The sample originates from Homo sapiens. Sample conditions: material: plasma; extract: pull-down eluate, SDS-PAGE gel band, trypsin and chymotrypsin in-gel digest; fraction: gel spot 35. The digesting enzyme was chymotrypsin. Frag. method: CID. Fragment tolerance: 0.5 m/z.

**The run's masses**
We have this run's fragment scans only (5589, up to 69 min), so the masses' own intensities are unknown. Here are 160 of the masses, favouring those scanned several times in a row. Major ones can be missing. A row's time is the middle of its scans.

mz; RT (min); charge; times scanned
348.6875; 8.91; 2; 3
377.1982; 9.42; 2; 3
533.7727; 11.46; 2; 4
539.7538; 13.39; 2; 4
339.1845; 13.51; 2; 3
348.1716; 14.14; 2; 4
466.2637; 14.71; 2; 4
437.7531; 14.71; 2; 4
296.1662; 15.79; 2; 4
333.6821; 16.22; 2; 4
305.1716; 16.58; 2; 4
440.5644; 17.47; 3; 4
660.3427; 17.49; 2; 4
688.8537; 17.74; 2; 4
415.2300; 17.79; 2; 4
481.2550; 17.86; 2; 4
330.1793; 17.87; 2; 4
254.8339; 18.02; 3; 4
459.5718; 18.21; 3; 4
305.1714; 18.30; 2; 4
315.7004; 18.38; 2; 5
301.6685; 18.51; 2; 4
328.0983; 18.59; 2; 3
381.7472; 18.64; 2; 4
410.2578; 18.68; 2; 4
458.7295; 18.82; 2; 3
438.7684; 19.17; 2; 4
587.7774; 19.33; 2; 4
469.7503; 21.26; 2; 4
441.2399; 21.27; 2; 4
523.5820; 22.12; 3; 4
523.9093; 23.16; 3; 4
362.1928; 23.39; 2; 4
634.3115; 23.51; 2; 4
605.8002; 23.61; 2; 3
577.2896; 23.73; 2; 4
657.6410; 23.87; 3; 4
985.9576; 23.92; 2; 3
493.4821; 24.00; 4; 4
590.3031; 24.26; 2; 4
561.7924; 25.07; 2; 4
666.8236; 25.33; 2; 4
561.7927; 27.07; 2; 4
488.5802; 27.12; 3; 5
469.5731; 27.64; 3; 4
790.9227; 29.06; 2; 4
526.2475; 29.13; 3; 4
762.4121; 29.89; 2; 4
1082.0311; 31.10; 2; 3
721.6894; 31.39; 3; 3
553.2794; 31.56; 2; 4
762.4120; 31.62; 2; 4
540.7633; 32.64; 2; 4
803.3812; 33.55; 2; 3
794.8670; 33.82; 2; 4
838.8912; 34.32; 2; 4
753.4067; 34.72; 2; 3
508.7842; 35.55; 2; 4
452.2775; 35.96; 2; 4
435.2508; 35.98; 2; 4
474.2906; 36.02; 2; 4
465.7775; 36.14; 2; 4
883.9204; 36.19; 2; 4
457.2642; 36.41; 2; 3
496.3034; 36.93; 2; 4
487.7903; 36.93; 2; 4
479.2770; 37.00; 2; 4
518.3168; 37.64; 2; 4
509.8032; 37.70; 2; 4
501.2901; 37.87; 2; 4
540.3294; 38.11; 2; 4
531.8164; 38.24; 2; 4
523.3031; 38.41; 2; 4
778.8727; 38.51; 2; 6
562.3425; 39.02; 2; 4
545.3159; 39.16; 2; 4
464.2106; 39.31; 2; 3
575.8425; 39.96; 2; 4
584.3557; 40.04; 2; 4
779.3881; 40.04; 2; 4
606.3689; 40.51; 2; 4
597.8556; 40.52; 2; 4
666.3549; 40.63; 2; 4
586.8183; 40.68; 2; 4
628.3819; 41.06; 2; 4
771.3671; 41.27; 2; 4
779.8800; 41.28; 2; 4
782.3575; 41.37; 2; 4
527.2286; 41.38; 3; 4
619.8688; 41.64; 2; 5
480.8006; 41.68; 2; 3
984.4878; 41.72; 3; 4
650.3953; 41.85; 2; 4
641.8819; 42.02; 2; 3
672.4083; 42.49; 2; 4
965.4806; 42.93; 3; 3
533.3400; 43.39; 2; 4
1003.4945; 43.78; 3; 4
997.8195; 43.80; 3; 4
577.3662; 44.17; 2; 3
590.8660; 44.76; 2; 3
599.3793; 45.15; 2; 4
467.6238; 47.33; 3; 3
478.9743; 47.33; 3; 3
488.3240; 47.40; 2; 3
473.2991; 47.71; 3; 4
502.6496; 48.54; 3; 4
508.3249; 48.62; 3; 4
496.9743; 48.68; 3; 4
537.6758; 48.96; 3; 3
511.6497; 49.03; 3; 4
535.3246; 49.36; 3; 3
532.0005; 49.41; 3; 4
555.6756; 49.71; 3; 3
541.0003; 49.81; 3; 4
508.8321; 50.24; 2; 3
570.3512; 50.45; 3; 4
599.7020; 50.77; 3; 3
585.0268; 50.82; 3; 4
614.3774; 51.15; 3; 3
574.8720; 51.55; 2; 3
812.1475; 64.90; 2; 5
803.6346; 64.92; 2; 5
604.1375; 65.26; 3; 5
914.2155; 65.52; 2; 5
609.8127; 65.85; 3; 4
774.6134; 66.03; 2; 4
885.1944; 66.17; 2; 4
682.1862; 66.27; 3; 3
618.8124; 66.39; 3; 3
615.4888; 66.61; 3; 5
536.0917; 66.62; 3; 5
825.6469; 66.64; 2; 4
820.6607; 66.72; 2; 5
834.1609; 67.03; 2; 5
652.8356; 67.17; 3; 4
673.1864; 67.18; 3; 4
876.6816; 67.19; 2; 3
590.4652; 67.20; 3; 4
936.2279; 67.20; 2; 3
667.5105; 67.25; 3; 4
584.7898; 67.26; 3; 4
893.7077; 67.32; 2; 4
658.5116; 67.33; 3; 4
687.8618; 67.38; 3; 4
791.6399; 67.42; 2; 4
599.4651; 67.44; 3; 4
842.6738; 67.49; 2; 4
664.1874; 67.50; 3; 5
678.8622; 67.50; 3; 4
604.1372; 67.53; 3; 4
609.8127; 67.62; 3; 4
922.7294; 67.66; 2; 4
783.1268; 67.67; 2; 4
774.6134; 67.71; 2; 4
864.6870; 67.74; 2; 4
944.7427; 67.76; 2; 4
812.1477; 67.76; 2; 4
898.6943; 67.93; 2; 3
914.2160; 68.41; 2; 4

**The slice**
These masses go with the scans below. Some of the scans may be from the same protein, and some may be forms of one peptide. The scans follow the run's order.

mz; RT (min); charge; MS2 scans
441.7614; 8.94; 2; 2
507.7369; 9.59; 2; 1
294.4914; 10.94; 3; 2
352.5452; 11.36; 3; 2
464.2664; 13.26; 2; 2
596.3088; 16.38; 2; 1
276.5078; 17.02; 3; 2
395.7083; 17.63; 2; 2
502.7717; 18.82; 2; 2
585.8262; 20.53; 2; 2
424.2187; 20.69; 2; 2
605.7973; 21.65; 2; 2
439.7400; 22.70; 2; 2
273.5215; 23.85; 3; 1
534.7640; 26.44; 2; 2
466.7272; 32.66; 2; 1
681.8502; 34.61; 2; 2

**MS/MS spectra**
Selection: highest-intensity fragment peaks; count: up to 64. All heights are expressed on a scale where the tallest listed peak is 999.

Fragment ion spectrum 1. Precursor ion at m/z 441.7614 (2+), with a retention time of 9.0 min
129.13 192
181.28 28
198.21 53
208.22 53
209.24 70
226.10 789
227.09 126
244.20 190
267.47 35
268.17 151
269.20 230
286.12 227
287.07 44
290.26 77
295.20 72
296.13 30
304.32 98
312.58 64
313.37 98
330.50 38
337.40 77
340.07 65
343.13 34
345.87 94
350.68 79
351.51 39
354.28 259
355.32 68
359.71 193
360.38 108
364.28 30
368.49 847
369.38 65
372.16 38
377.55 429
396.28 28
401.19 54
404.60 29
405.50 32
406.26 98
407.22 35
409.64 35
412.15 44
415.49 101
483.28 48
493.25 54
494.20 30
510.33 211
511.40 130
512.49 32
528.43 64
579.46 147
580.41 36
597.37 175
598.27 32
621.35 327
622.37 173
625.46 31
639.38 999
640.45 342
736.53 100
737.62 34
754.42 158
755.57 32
Interpreted peaks: y1-H2O at 129.13; y2-H2O at 226.10; y2 at 244.20; b2-H2O at 268.17; b2-NH3 at 269.20; b2 at 286.12; y3-H2O at 354.28; y6 2+ at 377.55; b4-H2O at 493.25; y5 at 597.37; y5 iso1 at 598.27; b5-H2O at 621.35; b5 at 639.38; b5 iso1 at 640.45; b6 at 736.53; b6 iso1 at 737.62
Call: ERPQKPK
Estimated probability: 99%
Other candidates: none close

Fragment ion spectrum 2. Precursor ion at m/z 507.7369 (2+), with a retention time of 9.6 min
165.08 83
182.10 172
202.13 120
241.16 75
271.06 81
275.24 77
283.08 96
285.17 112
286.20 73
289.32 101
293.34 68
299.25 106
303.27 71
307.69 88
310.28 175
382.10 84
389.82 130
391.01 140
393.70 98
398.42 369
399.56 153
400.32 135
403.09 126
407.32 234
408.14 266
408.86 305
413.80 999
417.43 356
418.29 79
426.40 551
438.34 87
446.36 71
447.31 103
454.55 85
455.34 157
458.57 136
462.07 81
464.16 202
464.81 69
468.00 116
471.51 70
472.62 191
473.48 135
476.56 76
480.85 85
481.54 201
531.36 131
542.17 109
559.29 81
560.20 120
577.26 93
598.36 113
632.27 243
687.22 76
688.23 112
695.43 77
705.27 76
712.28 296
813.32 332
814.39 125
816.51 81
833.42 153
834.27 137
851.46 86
Interpreted peaks: y1 at 182.10; b2 at 202.13; a3 at 275.24; b3-H2O at 285.17; y2-NH3 at 293.34; b3 at 303.27; y2 at 310.28; y6-H2O 2+ at 398.42; y6 2+ at 407.32; b7 2+ or b4 at 417.43; y3 at 438.34; b5-H2O at 559.29; b5-NH3 at 560.20; b5 at 577.26; y4 at 598.36; b6-H2O at 687.22; b6-NH3 at 688.23; y5-NH3 at 695.43; b6 at 705.27; y5 at 712.28; y6 at 813.32; y6 iso1 at 814.39; b7 at 833.42
Call: SNTNC(cam)KKY
Estimated probability: 99%
Other candidates: none close

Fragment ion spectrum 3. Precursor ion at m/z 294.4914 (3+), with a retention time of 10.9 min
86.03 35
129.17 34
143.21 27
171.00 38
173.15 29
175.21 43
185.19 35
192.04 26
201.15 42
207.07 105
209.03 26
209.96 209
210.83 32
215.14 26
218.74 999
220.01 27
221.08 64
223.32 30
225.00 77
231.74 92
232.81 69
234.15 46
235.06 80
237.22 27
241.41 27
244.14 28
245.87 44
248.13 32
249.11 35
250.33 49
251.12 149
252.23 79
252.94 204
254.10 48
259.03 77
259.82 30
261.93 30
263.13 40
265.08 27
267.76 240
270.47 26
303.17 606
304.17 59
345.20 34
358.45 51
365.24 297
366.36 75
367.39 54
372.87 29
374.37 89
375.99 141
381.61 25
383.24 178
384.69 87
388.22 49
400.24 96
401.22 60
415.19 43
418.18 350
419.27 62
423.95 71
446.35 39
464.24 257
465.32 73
Interpreted peaks: b2 at 251.12; y2 at 303.17; b3 at 365.24; b3 iso1 at 366.36; y6 2+ at 384.69; y3-H2O at 400.24; y3 at 418.18; y3 iso1 at 419.27; b4 at 464.24; b4 iso1 at 465.32
Call: IHNVDQR
Estimated probability: 99%
Other candidates: none close

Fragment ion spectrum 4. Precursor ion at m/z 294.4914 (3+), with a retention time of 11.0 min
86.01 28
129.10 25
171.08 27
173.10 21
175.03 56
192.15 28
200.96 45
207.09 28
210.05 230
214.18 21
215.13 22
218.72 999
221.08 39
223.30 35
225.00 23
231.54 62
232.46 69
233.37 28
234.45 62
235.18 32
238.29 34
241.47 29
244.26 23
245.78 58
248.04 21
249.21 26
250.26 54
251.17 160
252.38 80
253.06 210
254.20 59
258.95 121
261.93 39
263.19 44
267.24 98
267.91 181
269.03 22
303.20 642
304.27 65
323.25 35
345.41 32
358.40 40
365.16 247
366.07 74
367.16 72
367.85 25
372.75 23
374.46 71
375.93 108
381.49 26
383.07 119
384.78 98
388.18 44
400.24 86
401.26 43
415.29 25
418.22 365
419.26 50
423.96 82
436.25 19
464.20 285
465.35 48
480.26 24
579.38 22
The same precursor as scan 3 and at about the same time. Recurring here: that scan's b2, b3, b4, y2, y3 and y6 2+.
Interpreted peaks: b2 at 251.17; y2 at 303.20; b3 at 365.16; b3 iso1 at 366.07; y6-H2O 2+ at 375.93; y6 2+ at 384.78; y3-H2O at 400.24; y3 at 418.22; y3 iso1 at 419.26; b4 at 464.20; b4 iso1 at 465.35; b5 at 579.38
Call: IHNVDQR
Estimated probability: 99%
Other candidates: none close

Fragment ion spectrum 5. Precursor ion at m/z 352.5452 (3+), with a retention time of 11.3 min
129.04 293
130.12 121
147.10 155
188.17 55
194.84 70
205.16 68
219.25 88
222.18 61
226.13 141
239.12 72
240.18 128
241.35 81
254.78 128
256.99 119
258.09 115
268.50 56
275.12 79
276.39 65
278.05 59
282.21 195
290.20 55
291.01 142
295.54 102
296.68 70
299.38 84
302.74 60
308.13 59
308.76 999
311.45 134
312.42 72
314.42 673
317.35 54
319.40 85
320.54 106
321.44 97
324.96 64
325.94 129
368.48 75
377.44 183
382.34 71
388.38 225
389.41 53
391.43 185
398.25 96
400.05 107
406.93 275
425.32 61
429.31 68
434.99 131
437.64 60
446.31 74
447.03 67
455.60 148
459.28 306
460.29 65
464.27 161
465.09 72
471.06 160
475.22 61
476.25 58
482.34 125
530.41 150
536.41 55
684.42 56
Interpreted peaks: y1 at 147.10; b2-H2O at 226.13; b5-H2O 2+ at 254.78; y2 at 275.12; b6 2+ at 299.38; y6 2+ at 314.42; b7-H2O 2+ at 325.94; y3 at 388.38; y3 iso1 at 389.41; b8 2+ at 391.43; y8 2+ at 406.93; b4 at 429.31; b9 2+ at 455.60; y4 at 459.28; y4 iso1 at 460.29; y9 2+ at 471.06; y5 at 530.41; y7 at 684.42
Call: DKKGPAAIQK
Estimated probability: 99%
Other candidates: none close

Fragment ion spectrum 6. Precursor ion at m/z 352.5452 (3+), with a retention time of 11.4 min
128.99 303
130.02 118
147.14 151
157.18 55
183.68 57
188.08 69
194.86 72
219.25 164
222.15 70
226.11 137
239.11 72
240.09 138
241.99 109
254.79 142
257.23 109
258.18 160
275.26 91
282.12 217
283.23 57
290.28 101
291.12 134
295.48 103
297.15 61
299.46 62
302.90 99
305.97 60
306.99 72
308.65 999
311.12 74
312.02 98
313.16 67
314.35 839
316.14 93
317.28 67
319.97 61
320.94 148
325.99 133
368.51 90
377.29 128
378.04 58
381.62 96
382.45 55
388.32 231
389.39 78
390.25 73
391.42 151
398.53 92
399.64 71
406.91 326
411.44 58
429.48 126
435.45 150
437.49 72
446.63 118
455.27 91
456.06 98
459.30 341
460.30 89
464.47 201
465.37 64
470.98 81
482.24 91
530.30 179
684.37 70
The same precursor as scan 5 and at about the same time. Shared peaks include scan 5's y2, y3, y4, y5, y6 2+, y7, y8 2+ and y9 2+.
Interpreted peaks: y1 at 147.14; b2-H2O at 226.11; b5-H2O 2+ at 254.79; y2-NH3 at 258.18; y2 at 275.26; y6 2+ at 314.35; y3 at 388.32; y3 iso1 at 389.39; b8 2+ at 391.42; y8 2+ at 406.91; b9 2+ at 455.27; y4 at 459.30; y4 iso1 at 460.30; y9 2+ at 470.98; y5 at 530.30; y7 at 684.37
Call: DKKGPAAIQK
Estimated probability: 99%
Other candidates: none close

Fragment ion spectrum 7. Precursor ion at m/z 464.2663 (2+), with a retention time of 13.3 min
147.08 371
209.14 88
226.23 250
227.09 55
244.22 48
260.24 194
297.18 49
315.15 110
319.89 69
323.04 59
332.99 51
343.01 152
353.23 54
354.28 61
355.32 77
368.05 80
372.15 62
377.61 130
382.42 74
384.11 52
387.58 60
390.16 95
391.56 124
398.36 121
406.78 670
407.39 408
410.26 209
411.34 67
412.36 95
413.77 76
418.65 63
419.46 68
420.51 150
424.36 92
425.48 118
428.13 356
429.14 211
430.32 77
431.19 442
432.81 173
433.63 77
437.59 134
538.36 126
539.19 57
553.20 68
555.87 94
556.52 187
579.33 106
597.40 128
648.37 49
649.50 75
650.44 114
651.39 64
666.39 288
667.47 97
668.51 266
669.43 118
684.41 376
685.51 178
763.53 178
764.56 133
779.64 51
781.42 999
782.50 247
Relative to scan 5, this peptide measures about 128.10 Da lighter. Moved by the same mass, divided by the ion's charge: that scan's y2 to 147.08 (y1 here), y3 to 260.24 (y2 here), y7 to 556.52 (y6 here), y8 2+ to 343.01 (y7 2+ here), y9 2+ to 406.78 (y8 2+ here).
Interpreted peaks: y1 at 147.08; b2-H2O at 226.23; b2 at 244.22; y2 at 260.24; y7 2+ at 343.01; b3-H2O at 354.28; b3-NH3 at 355.32; b3 at 372.15; y8 2+ at 406.78; y6 at 556.52; b6-H2O at 579.33; b6 at 597.40; b7-H2O at 650.44; b7 at 668.51; b7 iso1 at 669.43; y7 at 684.41; y7 iso1 at 685.51; b8-H2O at 763.53; b8 at 781.42; b8 iso1 at 782.50
Call: DKKGPAAIQ
Estimated probability: 99%
Other candidates: none close

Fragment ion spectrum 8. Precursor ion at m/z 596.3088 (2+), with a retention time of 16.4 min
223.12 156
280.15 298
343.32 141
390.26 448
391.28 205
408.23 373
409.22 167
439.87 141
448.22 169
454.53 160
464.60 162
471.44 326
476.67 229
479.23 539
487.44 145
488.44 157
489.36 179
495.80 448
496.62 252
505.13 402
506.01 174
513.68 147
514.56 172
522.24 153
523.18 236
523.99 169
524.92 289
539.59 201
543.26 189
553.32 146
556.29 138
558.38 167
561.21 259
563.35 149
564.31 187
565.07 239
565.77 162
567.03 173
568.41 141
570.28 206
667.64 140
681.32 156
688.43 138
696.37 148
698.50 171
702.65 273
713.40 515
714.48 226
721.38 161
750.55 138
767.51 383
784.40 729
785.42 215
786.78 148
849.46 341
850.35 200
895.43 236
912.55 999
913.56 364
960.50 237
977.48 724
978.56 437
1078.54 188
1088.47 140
Interpreted peaks: y2 at 223.12; y3 at 280.15; b3 at 343.32; y4-H2O at 390.26; y4 at 408.23; b4 at 471.44; y5 at 479.23; y9 2+ at 489.36; b6-NH3 at 696.37; b6 at 713.40; b6 iso1 at 714.48; y7 at 721.38; b7 at 784.40; b7 iso1 at 785.42; y8 at 849.46; y8 iso1 at 850.35; b8-NH3 at 895.43; b8 at 912.55; b8 iso1 at 913.56; y9-NH3 at 960.50; y9 at 977.48; y9 iso1 at 978.56; y10 at 1078.54
Call: ITKQQNAQGGF
Estimated probability: 99%
Other candidates: none close

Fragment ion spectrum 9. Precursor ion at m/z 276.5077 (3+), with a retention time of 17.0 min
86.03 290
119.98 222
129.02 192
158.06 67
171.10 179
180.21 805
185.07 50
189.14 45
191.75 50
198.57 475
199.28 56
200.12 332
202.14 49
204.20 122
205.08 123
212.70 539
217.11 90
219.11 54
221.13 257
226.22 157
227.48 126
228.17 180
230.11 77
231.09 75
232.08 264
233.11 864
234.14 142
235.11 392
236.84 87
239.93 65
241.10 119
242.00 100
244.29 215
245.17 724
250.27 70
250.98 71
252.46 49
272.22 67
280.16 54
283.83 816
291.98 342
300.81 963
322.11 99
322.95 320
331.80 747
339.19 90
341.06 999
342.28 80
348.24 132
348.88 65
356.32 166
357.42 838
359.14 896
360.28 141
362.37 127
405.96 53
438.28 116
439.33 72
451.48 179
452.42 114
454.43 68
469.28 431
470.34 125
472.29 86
Interpreted peaks: imm L/I at 86.03; y2-H2O at 185.07; b7 3+ at 233.11; b4 2+ at 235.11; y5 2+ or b2 at 244.29; b3 at 341.06; b7 2+ at 348.88; y4 at 359.14; y4 iso1 at 360.28; b4 at 469.28; b4 iso1 at 470.34
Call: SRPKGVAL
Estimated probability: 85%
Other candidates: anything else - 15%

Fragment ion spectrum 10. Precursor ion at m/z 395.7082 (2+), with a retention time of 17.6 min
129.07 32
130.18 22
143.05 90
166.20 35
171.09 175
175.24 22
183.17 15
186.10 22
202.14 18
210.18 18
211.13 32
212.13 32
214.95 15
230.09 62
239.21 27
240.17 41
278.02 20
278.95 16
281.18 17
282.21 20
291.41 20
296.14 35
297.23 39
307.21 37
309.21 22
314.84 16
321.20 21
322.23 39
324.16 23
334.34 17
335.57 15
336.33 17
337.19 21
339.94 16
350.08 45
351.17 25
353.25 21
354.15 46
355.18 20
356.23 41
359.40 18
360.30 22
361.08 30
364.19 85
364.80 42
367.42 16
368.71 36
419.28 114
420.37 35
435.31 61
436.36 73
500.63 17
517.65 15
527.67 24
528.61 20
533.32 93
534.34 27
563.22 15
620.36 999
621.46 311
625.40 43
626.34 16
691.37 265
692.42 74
Interpreted peaks: a2 at 143.05; y1 at 166.20; b2 at 171.09; b4 at 356.23; b5-NH3 at 436.36; y6 at 620.36; y6 iso1 at 621.46; b7 at 625.40; b7 iso1 at 626.34; y7 at 691.37; y7 iso1 at 692.42
Call: VAGKPGDF
Estimated probability: 99%
Other candidates: none close

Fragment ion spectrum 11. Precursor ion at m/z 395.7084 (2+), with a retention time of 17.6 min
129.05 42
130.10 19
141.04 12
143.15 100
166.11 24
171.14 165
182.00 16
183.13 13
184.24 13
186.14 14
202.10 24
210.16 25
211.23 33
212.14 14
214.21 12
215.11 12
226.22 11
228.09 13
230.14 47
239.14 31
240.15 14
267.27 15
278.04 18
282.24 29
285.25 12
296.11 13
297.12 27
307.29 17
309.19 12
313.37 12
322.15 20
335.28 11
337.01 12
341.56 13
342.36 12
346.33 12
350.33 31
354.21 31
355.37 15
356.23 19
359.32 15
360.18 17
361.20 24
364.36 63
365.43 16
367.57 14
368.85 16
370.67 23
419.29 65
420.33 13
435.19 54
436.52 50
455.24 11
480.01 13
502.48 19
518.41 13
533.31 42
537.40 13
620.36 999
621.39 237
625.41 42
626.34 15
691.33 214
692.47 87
The same precursor as scan 10 and at about the same time. The peaks in common include scan 10's b2, b7, y1, y6 and y7.
Interpreted peaks: a2 at 143.15; y1 at 166.11; b2 at 171.14; b3-H2O at 210.16; y5 2+ at 282.24; y4 at 435.19; y6 at 620.36; y6 iso1 at 621.39; b7 at 625.41; b7 iso1 at 626.34; y7 at 691.33; y7 iso1 at 692.47
Call: VAGKPGDF
Estimated probability: 99%
Other candidates: none close

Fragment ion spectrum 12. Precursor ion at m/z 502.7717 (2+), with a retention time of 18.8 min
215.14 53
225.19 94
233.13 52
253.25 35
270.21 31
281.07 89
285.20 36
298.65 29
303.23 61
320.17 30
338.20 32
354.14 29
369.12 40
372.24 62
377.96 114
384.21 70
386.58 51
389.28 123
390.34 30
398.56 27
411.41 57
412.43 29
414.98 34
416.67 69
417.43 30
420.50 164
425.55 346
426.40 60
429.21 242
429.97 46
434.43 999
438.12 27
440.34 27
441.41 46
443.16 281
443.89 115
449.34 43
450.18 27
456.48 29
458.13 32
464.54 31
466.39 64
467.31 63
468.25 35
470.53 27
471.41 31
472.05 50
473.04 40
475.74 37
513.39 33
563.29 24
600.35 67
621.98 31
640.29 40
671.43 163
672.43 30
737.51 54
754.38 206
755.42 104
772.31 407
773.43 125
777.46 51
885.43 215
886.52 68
Interpreted peaks: y2-H2O at 215.14; y2 at 233.13; b3 at 384.21; y7 2+ at 389.28; b8-H2O 2+ at 434.43; b8 2+ at 443.16; b4 at 513.39; b5 at 600.35; b6 at 671.43; b6 iso1 at 672.43; b7-H2O at 754.38; b7 at 772.31; b7 iso1 at 773.43; y7 at 777.46; b8 at 885.43; b8 iso1 at 886.52
Call: NLRESATIT
Estimated probability: 99%
Other candidates: none close

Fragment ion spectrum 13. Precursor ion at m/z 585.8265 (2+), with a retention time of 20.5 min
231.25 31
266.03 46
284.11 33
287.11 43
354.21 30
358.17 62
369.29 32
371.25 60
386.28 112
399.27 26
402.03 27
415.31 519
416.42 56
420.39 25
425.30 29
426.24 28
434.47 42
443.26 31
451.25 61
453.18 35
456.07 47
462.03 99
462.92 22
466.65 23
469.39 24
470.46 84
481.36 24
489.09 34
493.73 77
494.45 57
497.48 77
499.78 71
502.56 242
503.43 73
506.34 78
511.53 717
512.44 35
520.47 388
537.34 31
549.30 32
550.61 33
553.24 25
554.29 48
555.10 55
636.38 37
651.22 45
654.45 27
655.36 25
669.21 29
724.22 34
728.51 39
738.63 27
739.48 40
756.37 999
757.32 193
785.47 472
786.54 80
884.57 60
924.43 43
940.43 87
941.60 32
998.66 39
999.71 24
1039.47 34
Interpreted peaks: y2 at 231.25; b3 at 287.11; a4 at 358.17; b4-NH3 at 369.29; b4 at 386.28; y4 at 415.31; y4 iso1 at 416.42; b5-H2O at 425.30; b5 at 443.26; b11 2+ at 520.47; b6-NH3 at 554.29; b8-NH3 at 739.48; b8 at 756.37; b8 iso1 at 757.32; y8 at 785.47; y8 iso1 at 786.54; y9 at 884.57; b10 at 940.43; b10 iso1 at 941.60; y10 at 998.66; y10 iso1 at 999.71
Call: TANVGKGQPSVL
Estimated probability: 99%
Other candidates: none close

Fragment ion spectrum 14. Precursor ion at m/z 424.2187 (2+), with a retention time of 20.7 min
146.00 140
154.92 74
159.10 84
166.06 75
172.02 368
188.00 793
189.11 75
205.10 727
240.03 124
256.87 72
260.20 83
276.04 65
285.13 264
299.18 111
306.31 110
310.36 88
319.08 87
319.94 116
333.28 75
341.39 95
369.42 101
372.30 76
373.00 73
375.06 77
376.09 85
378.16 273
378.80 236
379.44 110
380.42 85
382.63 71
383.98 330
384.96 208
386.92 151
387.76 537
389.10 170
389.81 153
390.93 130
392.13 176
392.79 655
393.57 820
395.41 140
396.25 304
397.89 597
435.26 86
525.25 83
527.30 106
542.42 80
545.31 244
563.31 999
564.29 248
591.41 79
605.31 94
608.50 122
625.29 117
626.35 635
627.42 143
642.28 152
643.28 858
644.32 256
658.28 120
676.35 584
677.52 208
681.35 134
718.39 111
Interpreted peaks: b2-NH3 at 154.92; imm W at 159.10; b2 at 172.02; y1 at 205.10; b3 at 285.13; y3 at 435.26; b5-NH3 at 525.25; b5 at 542.42; y4 at 563.31; y4 iso1 at 564.29; b6-H2O at 625.29; b6 at 643.28; b6 iso1 at 644.32; y5 at 676.35; y5 iso1 at 677.52
Call: GNLKETW
Estimated probability: 99%
Other candidates: none close

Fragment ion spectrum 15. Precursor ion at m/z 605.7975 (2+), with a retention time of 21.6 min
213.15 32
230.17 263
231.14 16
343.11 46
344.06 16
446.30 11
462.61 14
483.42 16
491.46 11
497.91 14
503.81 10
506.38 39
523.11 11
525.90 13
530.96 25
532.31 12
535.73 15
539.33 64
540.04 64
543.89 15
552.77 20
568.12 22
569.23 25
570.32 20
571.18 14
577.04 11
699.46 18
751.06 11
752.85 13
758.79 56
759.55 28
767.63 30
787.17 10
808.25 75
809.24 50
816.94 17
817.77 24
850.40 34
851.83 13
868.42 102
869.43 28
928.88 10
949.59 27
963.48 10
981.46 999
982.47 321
Interpreted peaks: y2-NH3 at 213.15; y2 at 230.17; b8 at 868.42; b8 iso1 at 869.43; y9 at 949.59; b9 at 981.46; b9 iso1 at 982.47
Call: TC(cam)VVAHEALPN
Estimated probability: 99%
Other candidates: none close

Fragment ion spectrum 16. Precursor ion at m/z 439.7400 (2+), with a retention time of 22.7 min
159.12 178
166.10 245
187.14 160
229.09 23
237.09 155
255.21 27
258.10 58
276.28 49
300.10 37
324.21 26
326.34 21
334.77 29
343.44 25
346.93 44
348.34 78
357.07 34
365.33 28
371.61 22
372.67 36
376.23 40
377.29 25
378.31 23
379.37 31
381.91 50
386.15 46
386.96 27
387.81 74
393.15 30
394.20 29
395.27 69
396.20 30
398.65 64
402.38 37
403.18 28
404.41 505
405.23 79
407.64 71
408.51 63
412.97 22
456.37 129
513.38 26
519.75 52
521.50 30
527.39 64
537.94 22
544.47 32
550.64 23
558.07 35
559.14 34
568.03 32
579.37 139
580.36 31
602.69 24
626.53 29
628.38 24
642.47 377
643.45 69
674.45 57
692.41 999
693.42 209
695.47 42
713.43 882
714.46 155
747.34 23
Interpreted peaks: a2 at 159.12; y1 at 166.10; b2 at 187.14; y2 at 237.09; b4 at 456.37; b5 at 513.38; y5 at 579.37; y5 iso1 at 580.36; b6 at 642.47; b6 iso1 at 643.45; y6-H2O at 674.45; y6 at 692.41; y6 iso1 at 693.42; b7-H2O at 695.47; b7 at 713.43; b7 iso1 at 714.46
Call: SVIRGEAF
Estimated probability: 99%
Other candidates: none close

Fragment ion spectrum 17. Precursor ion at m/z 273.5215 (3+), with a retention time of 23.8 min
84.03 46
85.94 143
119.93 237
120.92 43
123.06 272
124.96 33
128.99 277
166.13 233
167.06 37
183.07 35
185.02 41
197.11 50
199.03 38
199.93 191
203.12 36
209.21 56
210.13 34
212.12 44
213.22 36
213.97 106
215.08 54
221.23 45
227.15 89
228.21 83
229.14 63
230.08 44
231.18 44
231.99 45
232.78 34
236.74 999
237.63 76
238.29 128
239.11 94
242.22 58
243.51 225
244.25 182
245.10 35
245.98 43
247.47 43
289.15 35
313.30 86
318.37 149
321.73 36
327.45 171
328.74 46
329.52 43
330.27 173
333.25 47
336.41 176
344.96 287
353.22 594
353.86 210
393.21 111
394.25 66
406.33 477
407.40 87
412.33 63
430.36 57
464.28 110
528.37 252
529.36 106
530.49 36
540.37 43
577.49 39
Interpreted peaks: imm F at 119.93; y1 at 166.13; b4 2+ at 213.97; b2 at 242.22; b6-H2O 2+ at 318.37; b6 2+ at 327.45; y6 2+ at 353.22; y3 at 393.21; y4 at 464.28; y5 at 577.49
Call: LKIAKVF
Estimated probability: 99%
Other candidates: none close

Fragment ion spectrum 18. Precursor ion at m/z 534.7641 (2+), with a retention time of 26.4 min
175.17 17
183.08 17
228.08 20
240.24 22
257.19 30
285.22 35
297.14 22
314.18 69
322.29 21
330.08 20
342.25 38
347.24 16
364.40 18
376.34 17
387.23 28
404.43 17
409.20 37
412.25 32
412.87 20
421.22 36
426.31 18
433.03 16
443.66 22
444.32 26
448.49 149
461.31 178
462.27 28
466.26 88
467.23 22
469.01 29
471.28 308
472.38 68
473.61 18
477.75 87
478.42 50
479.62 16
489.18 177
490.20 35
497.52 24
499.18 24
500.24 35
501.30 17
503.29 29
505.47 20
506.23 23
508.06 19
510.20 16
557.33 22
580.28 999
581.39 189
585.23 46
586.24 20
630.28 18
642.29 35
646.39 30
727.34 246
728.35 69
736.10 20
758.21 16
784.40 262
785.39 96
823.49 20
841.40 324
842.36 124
Interpreted peaks: no ion series assigned
Call: unassigned

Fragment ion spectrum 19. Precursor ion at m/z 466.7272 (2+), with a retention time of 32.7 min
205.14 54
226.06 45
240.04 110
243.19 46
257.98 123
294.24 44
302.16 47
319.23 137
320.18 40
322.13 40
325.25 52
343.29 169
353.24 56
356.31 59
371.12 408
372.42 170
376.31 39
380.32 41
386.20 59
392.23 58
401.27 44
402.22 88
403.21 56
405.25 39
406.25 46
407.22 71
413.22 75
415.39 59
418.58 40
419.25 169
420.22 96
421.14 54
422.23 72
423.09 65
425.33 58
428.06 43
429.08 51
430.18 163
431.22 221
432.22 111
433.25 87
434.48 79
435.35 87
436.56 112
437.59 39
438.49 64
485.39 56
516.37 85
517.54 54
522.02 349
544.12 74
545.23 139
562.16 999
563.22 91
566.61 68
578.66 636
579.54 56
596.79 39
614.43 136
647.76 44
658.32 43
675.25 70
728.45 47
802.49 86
Interpreted peaks: y1 at 205.14; b3-H2O at 240.04; b3 at 257.98; y2 at 319.23; b4-H2O at 353.24; b4 at 371.12; y3-H2O at 430.18; y3-NH3 at 431.22; y4-H2O at 544.12; y4-NH3 at 545.23; y4 at 562.16; y4 iso1 at 563.22; b6 at 614.43; y5-NH3 at 658.32; y5 at 675.25
Call: GSLINENW
Estimated probability: 99%
Other candidates: none close

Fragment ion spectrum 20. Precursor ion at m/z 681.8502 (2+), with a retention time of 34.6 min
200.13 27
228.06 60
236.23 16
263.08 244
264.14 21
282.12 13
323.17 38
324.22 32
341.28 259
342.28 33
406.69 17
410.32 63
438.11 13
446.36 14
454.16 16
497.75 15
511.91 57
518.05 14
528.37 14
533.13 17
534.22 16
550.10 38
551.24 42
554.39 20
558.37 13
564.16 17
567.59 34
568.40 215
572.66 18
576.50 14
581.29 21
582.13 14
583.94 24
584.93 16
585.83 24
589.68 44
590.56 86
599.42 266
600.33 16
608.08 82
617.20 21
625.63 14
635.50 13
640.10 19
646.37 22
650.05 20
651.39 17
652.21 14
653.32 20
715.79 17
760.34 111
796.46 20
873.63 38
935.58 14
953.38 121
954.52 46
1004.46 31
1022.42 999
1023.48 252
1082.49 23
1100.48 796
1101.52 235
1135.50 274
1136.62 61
Interpreted peaks: a2 at 200.13; b2 at 228.06; y2 at 263.08; b3-H2O at 323.17; b3 at 341.28; y8 2+ at 511.91; y9 2+ at 568.40; b10 2+ at 599.42; b8 at 953.38; b8 iso1 at 954.52; y8-H2O at 1004.46; y8 at 1022.42; y8 iso1 at 1023.48; b9-H2O at 1082.49; b9 at 1100.48; b9 iso1 at 1101.52; y9 at 1135.50; y9 iso1 at 1136.62
Call: NILPEKEEFPF
Estimated probability: 99%
Other candidates: none close

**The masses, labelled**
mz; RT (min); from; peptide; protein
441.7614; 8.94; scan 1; ERPQKPK; A2M
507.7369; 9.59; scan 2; SNTNC(cam)KKY; Chymotrypsinogen A (P00766) of Bos taurus, a contaminant
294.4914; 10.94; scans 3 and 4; IHNVDQR; THBS4
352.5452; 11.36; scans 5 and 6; DKKGPAAIQK; KRT9 (or a close relative), a contaminant
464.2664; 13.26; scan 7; DKKGPAAIQ; KRT9 (or a close relative), a contaminant
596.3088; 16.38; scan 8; ITKQQNAQGGF; A2M
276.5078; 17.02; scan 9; SRPKGVAL; IGHM (or a close relative)
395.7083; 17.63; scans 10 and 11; VAGKPGDF; F2
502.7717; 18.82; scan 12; NLRESATIT; IGHM (or a close relative)
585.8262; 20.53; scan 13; TANVGKGQPSVL; F2
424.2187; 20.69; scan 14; GNLKETW; F2
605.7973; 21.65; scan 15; TC(cam)VVAHEALPN; IGHM (or a close relative)
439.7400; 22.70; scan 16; SVIRGEAF; A2M
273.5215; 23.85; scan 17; LKIAKVF; Chymotrypsinogen A (P00766) of Bos taurus (or a close relative), a contaminant
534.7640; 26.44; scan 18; unlabelled; -
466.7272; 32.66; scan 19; GSLINENW; Chymotrypsinogen A (P00766) of Bos taurus, a contaminant
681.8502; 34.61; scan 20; NILPEKEEFPF; A2M

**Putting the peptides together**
- Scans 1, 8, 16 and 20: 4 peptides of Alpha-2-macroglobulin (A2M, P01023). These scans cover residues 801-808, 1184-1190, 1238-1248 and 1331-1341 of its 1474 residues.
- Scans 2, 17 and 19: 3 peptides of Chymotrypsinogen A (P00766, Bos taurus), a common contaminant. These scans cover residues 44-51, 83-89 and 164-171 of its 245 residues. 1 of the peptides could also come from a close relative.
- Scans 5, 6 and 7: 2 peptides of Keratin, type I cytoskeletal 9 (KRT9, P35527), a common contaminant. These scans cover residues 190-199 of its 623 residues.
- Scans 9, 12 and 15: 3 peptides of Immunoglobulin heavy constant mu (IGHM, P01871). These scans cover residues 319-326, 342-350 and 412-422 of its 474 residues. Each could also come from a close relative.
- Scans 10, 11, 13 and 14: 3 peptides of Prothrombin (F2, P00734). These scans cover residues 276-283 and 505-523 of its 622 residues.